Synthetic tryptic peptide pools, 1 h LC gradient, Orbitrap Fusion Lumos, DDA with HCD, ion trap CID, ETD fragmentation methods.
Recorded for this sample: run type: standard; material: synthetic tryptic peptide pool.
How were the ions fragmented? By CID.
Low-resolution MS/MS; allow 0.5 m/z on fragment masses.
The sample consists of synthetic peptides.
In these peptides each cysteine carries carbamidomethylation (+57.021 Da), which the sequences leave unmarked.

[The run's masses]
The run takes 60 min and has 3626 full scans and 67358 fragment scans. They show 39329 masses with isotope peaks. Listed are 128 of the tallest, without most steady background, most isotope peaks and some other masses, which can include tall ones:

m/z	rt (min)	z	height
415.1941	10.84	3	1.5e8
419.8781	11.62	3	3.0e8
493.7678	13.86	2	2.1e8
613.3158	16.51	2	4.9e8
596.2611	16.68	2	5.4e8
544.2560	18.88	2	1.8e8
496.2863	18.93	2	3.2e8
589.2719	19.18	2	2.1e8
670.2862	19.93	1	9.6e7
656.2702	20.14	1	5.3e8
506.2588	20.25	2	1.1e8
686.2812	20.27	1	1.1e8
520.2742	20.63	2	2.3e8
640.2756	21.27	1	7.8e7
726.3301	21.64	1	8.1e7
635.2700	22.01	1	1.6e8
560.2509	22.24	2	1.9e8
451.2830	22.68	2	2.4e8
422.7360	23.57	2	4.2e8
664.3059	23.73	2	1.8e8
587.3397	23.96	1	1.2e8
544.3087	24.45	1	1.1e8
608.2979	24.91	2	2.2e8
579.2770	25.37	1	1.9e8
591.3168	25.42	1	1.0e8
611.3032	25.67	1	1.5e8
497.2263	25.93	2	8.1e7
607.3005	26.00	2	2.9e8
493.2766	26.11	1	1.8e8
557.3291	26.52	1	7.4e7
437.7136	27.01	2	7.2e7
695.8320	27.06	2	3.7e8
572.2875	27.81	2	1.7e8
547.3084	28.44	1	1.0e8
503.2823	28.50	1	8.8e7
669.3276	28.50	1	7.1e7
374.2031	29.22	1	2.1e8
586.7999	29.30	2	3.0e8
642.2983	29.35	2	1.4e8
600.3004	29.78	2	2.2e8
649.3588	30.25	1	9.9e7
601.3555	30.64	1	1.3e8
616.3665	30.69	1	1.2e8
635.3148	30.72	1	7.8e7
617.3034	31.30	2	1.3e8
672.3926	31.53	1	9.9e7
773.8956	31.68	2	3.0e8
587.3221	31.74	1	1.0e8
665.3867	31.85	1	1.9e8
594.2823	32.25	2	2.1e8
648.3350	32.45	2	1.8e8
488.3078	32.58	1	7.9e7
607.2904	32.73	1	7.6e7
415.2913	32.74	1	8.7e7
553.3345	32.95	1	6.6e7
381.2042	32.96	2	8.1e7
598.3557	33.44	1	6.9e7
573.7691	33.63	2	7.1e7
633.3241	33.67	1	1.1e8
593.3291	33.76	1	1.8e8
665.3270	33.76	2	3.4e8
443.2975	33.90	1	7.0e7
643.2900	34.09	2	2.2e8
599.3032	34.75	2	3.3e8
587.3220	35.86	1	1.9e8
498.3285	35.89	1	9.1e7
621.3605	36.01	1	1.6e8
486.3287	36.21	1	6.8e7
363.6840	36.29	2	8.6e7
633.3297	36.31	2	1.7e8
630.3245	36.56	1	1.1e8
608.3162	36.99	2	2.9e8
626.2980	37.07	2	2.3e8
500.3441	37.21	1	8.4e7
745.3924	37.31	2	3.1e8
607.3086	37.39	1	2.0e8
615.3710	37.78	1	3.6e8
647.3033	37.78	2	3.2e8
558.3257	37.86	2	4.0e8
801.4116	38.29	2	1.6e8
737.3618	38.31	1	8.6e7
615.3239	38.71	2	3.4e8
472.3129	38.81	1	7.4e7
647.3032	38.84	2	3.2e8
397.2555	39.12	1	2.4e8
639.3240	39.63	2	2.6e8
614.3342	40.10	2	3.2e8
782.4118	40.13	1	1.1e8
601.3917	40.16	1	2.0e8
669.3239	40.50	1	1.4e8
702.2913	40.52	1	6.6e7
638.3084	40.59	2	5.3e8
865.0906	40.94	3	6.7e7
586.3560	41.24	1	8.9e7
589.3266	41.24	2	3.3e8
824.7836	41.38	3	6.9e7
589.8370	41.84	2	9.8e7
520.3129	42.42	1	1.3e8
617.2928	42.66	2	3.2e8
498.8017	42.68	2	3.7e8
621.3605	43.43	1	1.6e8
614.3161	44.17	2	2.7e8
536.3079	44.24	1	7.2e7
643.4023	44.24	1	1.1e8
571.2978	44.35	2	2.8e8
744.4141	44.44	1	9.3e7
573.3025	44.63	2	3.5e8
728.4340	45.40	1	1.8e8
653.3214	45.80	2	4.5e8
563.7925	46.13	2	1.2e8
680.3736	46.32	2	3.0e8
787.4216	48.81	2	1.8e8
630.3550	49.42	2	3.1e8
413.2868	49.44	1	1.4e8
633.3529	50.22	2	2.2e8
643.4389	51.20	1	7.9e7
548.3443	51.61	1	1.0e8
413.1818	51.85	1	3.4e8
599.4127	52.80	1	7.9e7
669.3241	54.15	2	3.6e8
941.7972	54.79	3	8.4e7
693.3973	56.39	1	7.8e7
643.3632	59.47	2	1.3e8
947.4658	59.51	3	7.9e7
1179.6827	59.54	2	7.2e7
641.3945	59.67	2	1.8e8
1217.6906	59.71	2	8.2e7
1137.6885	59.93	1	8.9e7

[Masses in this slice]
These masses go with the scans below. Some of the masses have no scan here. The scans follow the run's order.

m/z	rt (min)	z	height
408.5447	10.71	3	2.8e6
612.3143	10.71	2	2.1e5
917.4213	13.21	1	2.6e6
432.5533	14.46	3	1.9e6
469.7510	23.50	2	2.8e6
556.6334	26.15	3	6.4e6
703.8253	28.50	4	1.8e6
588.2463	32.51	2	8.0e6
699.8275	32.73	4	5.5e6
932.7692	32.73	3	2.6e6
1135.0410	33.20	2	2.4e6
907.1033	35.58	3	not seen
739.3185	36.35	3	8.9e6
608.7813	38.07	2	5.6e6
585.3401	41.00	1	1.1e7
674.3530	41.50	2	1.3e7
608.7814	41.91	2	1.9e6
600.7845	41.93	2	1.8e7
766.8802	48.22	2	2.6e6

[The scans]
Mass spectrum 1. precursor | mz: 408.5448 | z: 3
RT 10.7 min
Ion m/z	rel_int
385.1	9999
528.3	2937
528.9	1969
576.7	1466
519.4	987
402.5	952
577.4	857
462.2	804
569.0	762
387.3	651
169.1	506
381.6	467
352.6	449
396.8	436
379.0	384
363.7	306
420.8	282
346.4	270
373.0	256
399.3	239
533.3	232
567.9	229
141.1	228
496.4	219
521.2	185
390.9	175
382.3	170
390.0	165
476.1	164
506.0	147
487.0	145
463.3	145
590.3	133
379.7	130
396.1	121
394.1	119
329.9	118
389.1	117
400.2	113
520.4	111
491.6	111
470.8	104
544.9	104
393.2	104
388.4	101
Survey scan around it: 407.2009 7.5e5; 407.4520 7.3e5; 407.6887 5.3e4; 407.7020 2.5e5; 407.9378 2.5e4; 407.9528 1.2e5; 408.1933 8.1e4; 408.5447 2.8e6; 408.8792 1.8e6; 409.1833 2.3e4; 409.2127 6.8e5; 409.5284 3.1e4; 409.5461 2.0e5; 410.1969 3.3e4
Call: APSQHLQPM(+15.99)AK (99%)
Annotated peaks:
  385.1 y10 3+
  528.3 y9 2+
  576.7 y10 2+
  519.4 y9-H2O 2+
  402.5 precursor-H2O 3+
  462.2 y4
  169.1 b2
  420.8 y7 2+
  141.1 a2
  463.3 y4 isotope

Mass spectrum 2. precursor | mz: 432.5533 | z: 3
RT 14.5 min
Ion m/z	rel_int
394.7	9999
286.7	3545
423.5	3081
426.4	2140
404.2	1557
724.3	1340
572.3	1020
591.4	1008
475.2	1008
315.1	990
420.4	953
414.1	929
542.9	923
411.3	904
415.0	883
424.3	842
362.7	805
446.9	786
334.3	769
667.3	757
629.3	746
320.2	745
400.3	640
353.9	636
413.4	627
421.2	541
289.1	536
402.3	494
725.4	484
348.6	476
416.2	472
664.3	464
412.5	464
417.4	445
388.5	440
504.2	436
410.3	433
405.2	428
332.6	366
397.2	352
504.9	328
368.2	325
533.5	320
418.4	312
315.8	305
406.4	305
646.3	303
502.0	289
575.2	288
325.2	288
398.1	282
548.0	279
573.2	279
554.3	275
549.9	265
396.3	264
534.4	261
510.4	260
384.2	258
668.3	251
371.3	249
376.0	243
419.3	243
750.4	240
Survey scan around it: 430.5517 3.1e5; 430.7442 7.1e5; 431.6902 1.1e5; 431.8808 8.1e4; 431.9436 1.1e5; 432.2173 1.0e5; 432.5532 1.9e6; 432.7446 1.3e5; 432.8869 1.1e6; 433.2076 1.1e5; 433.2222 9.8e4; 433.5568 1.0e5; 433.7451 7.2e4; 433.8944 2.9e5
Call: GGPGRELGPADGGR (99%)
Annotated peaks:
  394.7 y12 3+
  286.7 y6 2+
  404.2 y4
  724.3 b8
  572.3 y6
  591.4 y12 2+
  475.2 y5
  315.1 y7 2+
  542.9 y11 2+
  411.3 b9 2+
  362.7 b8 2+ or y8-H2O 2+
  667.3 b7
  629.3 y7
  289.1 y3
  405.2 y4 isotope
  573.2 y6 isotope
  668.3 b7 isotope

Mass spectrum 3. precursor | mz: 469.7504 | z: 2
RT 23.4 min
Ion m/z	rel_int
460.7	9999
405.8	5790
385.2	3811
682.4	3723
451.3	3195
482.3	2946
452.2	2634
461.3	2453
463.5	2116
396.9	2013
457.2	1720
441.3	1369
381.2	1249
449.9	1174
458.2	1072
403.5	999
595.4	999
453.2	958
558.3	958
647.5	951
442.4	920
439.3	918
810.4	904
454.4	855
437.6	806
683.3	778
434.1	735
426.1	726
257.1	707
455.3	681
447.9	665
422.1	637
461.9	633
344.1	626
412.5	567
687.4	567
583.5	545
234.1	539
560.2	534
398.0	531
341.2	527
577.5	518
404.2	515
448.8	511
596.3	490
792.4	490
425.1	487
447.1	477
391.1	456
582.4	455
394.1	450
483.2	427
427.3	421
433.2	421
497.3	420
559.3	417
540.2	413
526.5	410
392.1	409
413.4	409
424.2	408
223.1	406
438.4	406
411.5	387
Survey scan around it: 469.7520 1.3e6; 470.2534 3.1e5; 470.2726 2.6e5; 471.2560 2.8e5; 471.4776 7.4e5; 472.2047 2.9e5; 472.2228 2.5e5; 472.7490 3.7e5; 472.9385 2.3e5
Call: GAQSLTFSK (99%)
Annotated peaks:
  460.7 precursor-H2O 2+
  405.8 y7 2+
  682.4 y6
  482.3 y4
  457.2 b5
  441.3 y8 2+
  381.2 y3
  595.4 y5
  558.3 b6
  439.3 b5-H2O
  810.4 y7
  683.3 y6 isotope
  257.1 b3
  344.1 b4
  687.4 b7-H2O
  234.1 y2
  596.3 y5 isotope
  483.2 y4 isotope
  559.3 b6 isotope
  540.2 b6-H2O

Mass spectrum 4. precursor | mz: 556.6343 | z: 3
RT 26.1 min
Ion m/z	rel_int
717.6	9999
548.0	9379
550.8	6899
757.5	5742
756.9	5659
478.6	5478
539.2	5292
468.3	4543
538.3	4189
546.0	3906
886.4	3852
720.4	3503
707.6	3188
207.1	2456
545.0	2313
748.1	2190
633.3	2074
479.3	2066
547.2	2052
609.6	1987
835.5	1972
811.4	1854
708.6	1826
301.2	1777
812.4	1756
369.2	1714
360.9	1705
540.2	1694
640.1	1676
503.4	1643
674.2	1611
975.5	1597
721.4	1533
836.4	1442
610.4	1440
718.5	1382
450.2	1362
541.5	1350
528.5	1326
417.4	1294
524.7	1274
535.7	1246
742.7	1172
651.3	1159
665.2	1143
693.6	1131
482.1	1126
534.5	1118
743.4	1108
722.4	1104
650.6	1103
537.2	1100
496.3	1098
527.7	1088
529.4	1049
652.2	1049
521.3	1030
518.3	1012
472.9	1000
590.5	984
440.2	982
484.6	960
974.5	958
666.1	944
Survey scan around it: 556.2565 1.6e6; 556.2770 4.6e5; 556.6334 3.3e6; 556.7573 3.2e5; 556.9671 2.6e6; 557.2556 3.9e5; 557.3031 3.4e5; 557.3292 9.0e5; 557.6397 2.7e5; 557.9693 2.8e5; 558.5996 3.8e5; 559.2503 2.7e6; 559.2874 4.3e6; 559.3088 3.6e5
Call: SFSQKGSLISHQLVH (99%)
Annotated peaks:
  717.6 y13 2+
  550.8 precursor-H2O 3+
  756.9 b14 2+
  478.6 y13 3+
  546.0 y10 2+
  720.4 y6
  707.6 b13 2+
  207.1 a2
  633.3 y5
  835.5 b8
  360.9 y6 2+
  674.2 y12 2+
  721.4 y6 isotope
  450.2 b4
  417.4 y7 2+
  496.3 y4
  518.3 b10 2+

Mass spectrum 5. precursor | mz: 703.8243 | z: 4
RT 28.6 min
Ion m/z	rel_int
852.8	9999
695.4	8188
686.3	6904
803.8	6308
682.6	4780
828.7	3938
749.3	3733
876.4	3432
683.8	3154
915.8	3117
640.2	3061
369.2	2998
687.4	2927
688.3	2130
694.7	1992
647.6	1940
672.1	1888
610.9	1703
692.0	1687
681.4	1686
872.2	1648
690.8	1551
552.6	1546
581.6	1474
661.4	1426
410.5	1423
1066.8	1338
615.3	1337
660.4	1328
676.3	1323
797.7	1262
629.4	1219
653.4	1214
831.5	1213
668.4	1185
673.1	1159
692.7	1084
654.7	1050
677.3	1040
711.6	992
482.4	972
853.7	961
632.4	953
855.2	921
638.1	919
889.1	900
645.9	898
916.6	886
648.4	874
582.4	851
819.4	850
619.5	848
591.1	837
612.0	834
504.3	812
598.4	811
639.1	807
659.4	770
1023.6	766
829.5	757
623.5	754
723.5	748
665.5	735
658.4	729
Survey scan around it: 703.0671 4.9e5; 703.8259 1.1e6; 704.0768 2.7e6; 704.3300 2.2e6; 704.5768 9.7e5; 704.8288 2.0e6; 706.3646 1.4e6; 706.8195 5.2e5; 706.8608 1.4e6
Call: WAM(+15.99)YLSSQSSPIHSSTVDGNDTERK (98%)
Annotated peaks:
  852.8 y23 3+
  803.8 y22 3+
  682.6 y19 3+
  828.7 y15 2+
  749.3 y21 3+
  876.4 y24 3+
  915.8 y17 2+
  681.4 b5
  872.2 y16 2+
  1066.8 y20 2+
  855.2 b7
  819.4 y7
  723.5 y13 2+

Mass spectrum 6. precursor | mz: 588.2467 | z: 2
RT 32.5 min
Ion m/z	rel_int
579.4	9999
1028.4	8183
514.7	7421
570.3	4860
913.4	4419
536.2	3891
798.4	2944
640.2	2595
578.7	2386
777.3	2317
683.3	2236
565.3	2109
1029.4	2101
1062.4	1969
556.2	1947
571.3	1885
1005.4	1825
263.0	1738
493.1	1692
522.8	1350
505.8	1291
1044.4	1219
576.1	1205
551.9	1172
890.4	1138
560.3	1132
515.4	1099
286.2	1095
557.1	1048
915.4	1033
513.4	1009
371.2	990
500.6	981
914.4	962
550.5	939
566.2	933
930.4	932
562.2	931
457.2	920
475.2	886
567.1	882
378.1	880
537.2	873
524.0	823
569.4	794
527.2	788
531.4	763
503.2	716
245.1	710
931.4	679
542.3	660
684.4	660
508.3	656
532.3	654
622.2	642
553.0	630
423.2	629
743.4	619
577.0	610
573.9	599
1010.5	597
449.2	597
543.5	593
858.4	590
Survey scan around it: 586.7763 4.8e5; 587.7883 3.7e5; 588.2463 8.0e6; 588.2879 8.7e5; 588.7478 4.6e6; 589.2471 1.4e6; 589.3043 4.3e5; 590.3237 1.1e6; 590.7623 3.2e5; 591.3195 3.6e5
Call: LGDIHFDDDE (99%)
Annotated peaks:
  579.4 precursor-H2O 2+
  1028.4 b9
  514.7 b9 2+
  913.4 b8
  536.2 b5
  798.4 b7
  640.2 y5
  777.3 y6
  683.3 b6
  1029.4 b9 isotope
  1062.4 y9
  1005.4 y8
  263.0 y2
  493.1 y4
  1044.4 y9-H2O
  890.4 y7
  286.2 b3
  371.2 a4
  914.4 b8 isotope
  457.2 b8 2+
  378.1 y3
  537.2 b5 isotope
  503.2 y8 2+
  245.1 y2-H2O
  684.4 b6 isotope
  508.3 a5
  622.2 y5-H2O
  1010.5 b9-H2O

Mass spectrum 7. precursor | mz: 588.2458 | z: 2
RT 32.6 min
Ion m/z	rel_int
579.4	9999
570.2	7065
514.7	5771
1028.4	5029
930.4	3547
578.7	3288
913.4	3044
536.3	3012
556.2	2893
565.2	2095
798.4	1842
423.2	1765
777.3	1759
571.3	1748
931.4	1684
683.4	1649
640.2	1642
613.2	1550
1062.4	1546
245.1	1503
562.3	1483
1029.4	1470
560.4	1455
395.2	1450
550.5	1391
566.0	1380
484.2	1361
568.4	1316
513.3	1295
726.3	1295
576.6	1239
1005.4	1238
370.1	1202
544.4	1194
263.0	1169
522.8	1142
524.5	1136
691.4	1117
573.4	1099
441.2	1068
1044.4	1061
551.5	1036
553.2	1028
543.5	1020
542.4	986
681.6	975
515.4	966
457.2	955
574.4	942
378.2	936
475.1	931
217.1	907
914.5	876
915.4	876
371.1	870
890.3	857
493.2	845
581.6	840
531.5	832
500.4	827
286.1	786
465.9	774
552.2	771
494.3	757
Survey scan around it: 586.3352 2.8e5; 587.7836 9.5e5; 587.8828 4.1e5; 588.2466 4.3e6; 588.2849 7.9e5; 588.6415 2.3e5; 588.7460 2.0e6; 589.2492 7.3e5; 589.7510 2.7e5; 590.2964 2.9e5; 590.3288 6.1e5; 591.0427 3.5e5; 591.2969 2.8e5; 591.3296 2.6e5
The same precursor as scan 6 and at about the same time. Shared peaks include that scan's y2, y3, y4, y5, y6, y7, y8 and y9.
Call: LGDIHFDDDE (99%)
Annotated peaks:
  579.4 precursor-H2O 2+
  514.7 b9 2+
  1028.4 b9
  913.4 b8
  536.3 b5
  798.4 b7
  777.3 y6
  683.4 b6
  640.2 y5
  1062.4 y9
  245.1 y2-H2O
  1029.4 b9 isotope
  1005.4 y8
  263.0 y2
  1044.4 y9-H2O
  378.2 y3
  475.1 y4-H2O
  914.5 b8 isotope
  890.3 y7
  493.2 y4
  286.1 b3

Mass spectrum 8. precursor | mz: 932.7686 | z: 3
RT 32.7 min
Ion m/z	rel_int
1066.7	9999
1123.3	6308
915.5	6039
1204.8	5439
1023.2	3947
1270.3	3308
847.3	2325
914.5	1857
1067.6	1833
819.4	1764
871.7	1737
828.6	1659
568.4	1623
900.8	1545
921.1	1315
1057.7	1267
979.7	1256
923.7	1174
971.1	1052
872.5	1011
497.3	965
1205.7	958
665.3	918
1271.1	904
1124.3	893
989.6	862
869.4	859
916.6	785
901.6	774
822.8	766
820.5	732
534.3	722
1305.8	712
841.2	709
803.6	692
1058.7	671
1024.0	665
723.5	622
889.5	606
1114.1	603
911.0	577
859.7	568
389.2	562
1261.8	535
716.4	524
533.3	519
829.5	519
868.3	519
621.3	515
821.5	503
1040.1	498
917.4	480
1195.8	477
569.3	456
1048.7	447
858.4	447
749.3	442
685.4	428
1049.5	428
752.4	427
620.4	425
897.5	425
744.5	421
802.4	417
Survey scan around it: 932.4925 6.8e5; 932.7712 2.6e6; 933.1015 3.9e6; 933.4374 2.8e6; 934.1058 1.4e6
Relative to scan 5, this peptide measures about 15.98 Da lighter. The peaks in common include scan 5's y7, y13 2+, y15 2+, y16 2+, y17 2+ and y20 2+. Shifted by that mass, divided by the ion's charge: that scan's b5 to 665.3, y23 3+ to 847.3.
Call: WAMYLSSQSSPIHSSTVDGNDTERK (99%)
Annotated peaks:
  1066.7 y20 2+
  1123.3 y21 2+
  915.5 y17 2+
  1204.8 y22 2+
  1023.2 y19 2+
  1270.3 y23 2+
  847.3 y23 3+
  819.4 y7
  871.7 y16 2+
  828.6 y15 2+
  1057.7 y20-H2O 2+
  979.7 y18 2+
  665.3 b5
  989.6 b18 2+
  820.5 y7 isotope
  1305.8 y24 2+
  723.5 y13 2+
  389.2 b3
  533.3 y4
  752.4 b6
  802.4 y7-NH3

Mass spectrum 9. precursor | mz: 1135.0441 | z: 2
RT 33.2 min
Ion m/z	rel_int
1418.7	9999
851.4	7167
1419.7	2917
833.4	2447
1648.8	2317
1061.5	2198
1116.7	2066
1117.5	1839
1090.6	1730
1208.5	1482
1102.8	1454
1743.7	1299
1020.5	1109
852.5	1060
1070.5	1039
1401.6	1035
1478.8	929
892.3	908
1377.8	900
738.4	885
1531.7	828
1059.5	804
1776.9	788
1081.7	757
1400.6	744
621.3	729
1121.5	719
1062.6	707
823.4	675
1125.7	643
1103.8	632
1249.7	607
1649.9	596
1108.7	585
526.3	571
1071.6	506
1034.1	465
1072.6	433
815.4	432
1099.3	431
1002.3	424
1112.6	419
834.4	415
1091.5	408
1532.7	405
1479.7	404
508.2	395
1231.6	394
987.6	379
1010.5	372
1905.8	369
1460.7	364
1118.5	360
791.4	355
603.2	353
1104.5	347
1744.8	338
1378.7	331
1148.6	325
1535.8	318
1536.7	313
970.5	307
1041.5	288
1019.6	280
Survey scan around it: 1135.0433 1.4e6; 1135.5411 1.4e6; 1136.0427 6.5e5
Call: ISHTSPDIPLSTQTGIQENCA (99%)
Annotated peaks:
  1418.7 y13
  851.4 b8
  1419.7 y13 isotope
  833.4 b8-H2O
  1648.8 b16
  1061.5 b10
  1090.6 b20 2+
  1208.5 y11
  1743.7 y16
  1020.5 y9
  852.5 b8 isotope
  1401.6 y13-NH3
  1478.8 b14
  892.3 y8
  1377.8 b13
  738.4 b7
  1531.7 y14
  1776.9 b17
  1400.6 y13-H2O
  621.3 y5
  1121.5 y10
  1062.6 b10 isotope
  823.4 a8
  1249.7 b12
  1649.9 b16 isotope
  526.3 b5
  1532.7 y14 isotope
  1479.7 b14 isotope
  508.2 b5-H2O
  1231.6 b12-H2O
  1010.5 b19 2+
  1905.8 b18
  1460.7 b14-H2O
  791.4 y7
  603.2 y5-H2O
  1104.5 y10-NH3
  1744.8 y16 isotope
  1378.7 b13 isotope
  1148.6 b11
  1535.8 b15
  1536.7 b15 isotope

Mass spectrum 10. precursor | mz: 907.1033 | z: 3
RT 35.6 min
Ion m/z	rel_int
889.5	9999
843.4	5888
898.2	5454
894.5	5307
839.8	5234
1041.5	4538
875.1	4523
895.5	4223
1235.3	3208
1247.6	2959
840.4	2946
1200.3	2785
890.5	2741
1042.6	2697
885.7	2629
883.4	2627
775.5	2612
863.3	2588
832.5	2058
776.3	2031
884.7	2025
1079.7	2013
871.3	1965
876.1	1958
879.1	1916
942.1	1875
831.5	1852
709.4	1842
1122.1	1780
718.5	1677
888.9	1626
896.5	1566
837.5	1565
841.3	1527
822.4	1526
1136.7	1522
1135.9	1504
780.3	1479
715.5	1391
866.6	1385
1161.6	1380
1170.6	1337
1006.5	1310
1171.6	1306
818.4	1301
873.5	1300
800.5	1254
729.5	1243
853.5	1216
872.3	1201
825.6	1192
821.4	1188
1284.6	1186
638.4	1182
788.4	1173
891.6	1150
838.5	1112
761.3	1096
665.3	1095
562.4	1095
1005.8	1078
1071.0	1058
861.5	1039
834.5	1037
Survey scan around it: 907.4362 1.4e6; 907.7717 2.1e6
Call: DLLSSYTDYLLGMFGCLHIMQKN (75%); else something unlisted (25%)
Annotated peaks:
  1247.6 y10
  883.4 y7
  718.5 y12 2+
  780.3 b7
  1284.6 b11

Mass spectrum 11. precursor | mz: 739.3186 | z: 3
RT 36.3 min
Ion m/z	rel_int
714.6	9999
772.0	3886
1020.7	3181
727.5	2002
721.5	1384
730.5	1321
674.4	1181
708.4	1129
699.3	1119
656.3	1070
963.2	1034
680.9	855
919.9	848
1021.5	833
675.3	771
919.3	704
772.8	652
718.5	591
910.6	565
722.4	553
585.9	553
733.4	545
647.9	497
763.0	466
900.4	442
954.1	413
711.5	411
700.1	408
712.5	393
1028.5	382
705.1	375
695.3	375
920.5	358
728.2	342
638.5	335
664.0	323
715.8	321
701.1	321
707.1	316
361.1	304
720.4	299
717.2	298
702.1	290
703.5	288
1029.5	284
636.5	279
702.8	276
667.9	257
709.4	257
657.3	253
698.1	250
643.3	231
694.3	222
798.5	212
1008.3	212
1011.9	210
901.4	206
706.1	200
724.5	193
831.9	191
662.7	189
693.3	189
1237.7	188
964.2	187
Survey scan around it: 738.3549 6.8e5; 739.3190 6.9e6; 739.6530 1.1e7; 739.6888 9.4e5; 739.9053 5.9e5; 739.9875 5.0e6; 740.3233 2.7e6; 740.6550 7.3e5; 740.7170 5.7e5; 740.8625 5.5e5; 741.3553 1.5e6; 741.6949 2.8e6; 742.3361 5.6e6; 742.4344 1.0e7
Call: LGDIHFDDDEHFTPPTSDTG (90%)
Annotated peaks:
  714.6 b19 3+
  772.0 b13 2+
  1020.7 b18 2+
  721.5 b12 2+
  674.4 y7
  656.3 y7-H2O
  963.2 b17 2+
  680.9 b18 3+
  919.9 b16 2+
  647.9 b11 2+
  1028.5 b9
  1029.5 b9 isotope
  657.3 y7-H2O isotope
  798.5 b7

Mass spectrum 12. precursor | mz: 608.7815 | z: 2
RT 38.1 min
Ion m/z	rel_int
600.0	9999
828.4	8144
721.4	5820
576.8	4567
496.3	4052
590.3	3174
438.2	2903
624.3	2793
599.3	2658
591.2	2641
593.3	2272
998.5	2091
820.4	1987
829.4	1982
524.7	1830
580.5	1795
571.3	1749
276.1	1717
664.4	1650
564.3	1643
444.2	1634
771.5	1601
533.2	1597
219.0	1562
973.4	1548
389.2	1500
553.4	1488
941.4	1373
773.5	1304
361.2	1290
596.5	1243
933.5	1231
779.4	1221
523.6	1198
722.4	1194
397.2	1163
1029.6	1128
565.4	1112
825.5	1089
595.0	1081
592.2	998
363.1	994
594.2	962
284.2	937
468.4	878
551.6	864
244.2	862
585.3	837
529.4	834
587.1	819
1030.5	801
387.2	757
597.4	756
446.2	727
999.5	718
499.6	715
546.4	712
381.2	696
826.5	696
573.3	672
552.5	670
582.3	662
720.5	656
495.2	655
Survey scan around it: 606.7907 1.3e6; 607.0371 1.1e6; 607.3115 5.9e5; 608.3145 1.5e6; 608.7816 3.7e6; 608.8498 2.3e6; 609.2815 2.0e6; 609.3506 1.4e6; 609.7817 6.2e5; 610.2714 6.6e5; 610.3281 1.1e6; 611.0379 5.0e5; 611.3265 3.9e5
Call: M(+15.99)AGLGFWGHPAG (99%)
Annotated peaks:
  600.0 precursor-H2O 2+
  828.4 y8
  438.2 y5
  624.3 y6
  593.3 b6
  998.5 y10
  829.4 y8 isotope
  276.1 b3
  771.5 y7
  219.0 b2
  973.4 b9
  389.2 b4
  941.4 y9
  361.2 a4
  779.4 b7
  363.1 y4-H2O
  594.2 b6 isotope
  244.2 y3
  446.2 b5
  999.5 y10 isotope
  381.2 y4

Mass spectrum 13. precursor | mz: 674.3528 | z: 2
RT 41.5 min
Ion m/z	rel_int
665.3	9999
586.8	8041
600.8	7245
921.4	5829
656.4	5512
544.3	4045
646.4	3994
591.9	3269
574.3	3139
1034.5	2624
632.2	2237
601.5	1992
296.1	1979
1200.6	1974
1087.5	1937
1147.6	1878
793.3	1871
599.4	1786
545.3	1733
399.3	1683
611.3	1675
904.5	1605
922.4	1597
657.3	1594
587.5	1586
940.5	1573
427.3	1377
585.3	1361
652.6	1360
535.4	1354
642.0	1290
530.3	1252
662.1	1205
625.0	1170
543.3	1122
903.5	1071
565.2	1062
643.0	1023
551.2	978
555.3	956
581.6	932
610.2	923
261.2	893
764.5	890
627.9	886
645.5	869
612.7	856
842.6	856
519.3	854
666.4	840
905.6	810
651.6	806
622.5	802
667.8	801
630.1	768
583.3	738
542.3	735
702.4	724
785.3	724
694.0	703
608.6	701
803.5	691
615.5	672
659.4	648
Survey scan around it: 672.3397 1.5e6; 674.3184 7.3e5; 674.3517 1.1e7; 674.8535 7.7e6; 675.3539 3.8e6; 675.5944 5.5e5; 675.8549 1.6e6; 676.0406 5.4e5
Call: VTLIQM(+15.99)THFLE (99%)
Annotated peaks:
  665.3 precursor-H2O 2+
  600.8 b10 2+
  921.4 y7
  544.3 b9 2+
  646.4 y5
  574.3 y9 2+
  1034.5 y8
  296.1 b3-H2O
  1200.6 b10
  1087.5 b9
  1147.6 y9
  793.3 y6
  545.3 y4
  399.3 a4
  922.4 y7 isotope
  940.5 b8
  427.3 b4
  625.0 y10 2+
  555.3 b5
  261.2 y2
  702.4 b6
  785.3 b7-H2O
  803.5 b7

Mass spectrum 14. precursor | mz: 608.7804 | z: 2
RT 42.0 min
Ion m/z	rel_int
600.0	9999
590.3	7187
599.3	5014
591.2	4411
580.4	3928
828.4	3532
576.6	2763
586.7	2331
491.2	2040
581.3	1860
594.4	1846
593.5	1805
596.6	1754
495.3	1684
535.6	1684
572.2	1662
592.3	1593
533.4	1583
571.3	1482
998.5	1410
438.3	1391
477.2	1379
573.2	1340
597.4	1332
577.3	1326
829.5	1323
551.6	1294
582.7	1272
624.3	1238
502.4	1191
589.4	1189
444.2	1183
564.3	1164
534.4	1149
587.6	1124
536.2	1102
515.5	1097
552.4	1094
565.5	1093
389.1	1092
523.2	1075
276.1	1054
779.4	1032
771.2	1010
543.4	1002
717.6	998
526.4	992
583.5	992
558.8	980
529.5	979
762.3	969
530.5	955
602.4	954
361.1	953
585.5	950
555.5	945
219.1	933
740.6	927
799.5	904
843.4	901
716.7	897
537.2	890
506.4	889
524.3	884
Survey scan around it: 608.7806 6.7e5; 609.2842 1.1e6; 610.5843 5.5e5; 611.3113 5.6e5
Same precursor as scan 12, but 4 min later. The peaks in common include scan 12's b4, b6, b7, y5, y6, y7, y8 and y10.
Call: M(+15.99)AGLGFWGHPAG (99%)
Annotated peaks:
  600.0 precursor-H2O 2+
  828.4 y8
  593.5 b6
  998.5 y10
  438.3 y5
  829.5 y8 isotope
  624.3 y6
  389.1 b4
  276.1 b3
  779.4 b7
  771.2 y7
  361.1 a4
  219.1 b2

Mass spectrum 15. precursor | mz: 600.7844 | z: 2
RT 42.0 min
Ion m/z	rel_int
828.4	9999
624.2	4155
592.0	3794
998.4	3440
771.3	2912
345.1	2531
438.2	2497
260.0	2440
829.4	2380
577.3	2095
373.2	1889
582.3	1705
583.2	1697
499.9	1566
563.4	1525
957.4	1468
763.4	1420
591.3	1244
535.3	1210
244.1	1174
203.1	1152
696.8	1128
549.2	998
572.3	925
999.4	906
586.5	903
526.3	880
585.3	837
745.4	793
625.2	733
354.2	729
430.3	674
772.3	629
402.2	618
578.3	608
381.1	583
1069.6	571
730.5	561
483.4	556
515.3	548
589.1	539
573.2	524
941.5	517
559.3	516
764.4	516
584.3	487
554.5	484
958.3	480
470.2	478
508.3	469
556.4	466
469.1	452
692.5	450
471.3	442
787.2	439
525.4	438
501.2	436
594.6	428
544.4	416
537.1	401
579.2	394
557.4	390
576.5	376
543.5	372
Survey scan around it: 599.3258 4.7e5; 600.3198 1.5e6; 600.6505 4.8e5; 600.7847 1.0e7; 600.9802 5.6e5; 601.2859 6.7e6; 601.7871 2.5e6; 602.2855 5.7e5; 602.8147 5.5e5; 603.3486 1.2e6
Compared with scan 14, this peptide measures about 15.99 Da lighter. Recurring here: scan 14's y5, y6, y7, y8 and y10. Shifted by that mass: scan 14's b2 to 203.1, b3 to 260.0, b4 to 373.2, b6 to 577.3, b7 to 763.4.
Call: MAGLGFWGHPAG (99%)
Annotated peaks:
  828.4 y8
  624.2 y6
  592.0 precursor-H2O 2+
  998.4 y10
  771.3 y7
  345.1 a4
  438.2 y5
  260.0 b3
  829.4 y8 isotope
  577.3 b6
  373.2 b4
  499.9 y10 2+
  563.4 b11 2+
  957.4 b9
  763.4 b7
  535.3 y11 2+
  244.1 y3
  203.1 b2
  549.2 a6
  999.4 y10 isotope
  745.4 b7-H2O
  625.2 y6 isotope
  430.3 b5
  772.3 y7 isotope
  402.2 a5
  578.3 b6 isotope
  381.1 y4
  1069.6 y11
  941.5 y9
  559.3 b6-H2O
  764.4 b7 isotope
  958.3 b9 isotope

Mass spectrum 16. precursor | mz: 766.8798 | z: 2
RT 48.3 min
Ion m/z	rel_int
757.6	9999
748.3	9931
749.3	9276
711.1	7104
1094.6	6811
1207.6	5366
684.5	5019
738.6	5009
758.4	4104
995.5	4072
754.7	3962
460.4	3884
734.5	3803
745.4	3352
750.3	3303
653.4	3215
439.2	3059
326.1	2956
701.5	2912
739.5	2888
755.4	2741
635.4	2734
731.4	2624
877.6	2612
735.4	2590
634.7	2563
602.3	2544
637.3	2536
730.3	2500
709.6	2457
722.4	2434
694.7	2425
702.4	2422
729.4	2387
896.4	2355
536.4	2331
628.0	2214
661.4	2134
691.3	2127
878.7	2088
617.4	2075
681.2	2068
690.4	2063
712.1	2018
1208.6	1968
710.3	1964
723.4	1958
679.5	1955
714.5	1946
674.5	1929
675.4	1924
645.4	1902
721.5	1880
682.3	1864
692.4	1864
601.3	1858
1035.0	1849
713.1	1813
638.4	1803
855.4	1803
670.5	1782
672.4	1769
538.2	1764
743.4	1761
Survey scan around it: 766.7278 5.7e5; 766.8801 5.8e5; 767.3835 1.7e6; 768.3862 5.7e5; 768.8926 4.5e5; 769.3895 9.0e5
Call: FAYGRSDVVVLCF (99%)
Annotated peaks:
  757.6 precursor-H2O 2+
  1094.6 y9
  1207.6 b11
  684.5 b12 2+ or y12-H2O 2+
  995.5 b9
  439.2 y3 or b4
  326.1 y2
  637.3 y5
  896.4 b8
  1208.6 b11 isotope
  538.2 y4

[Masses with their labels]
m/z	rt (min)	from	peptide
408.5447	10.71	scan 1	APSQHLQPM(+15.99)AK
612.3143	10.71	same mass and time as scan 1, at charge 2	APSQHLQPM(+15.99)AK
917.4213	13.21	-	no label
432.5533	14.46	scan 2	GGPGRELGPADGGR
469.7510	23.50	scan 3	GAQSLTFSK
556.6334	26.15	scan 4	SFSQKGSLISHQLVH
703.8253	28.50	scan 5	WAM(+15.99)YLSSQSSPIHSSTVDGNDTERK
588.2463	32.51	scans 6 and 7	LGDIHFDDDE
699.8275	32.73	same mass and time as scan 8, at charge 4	WAMYLSSQSSPIHSSTVDGNDTERK
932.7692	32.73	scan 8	WAMYLSSQSSPIHSSTVDGNDTERK
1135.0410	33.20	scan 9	ISHTSPDIPLSTQTGIQENCA
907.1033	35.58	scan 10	DLLSSYTDYLLGMFGCLHIMQKN (uncertain)
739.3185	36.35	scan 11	LGDIHFDDDEHFTPPTSDTG
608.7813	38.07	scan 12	M(+15.99)AGLGFWGHPAG
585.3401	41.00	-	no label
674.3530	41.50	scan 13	VTLIQM(+15.99)THFLE
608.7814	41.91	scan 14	M(+15.99)AGLGFWGHPAG
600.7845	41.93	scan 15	MAGLGFWGHPAG
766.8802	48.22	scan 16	FAYGRSDVVVLCF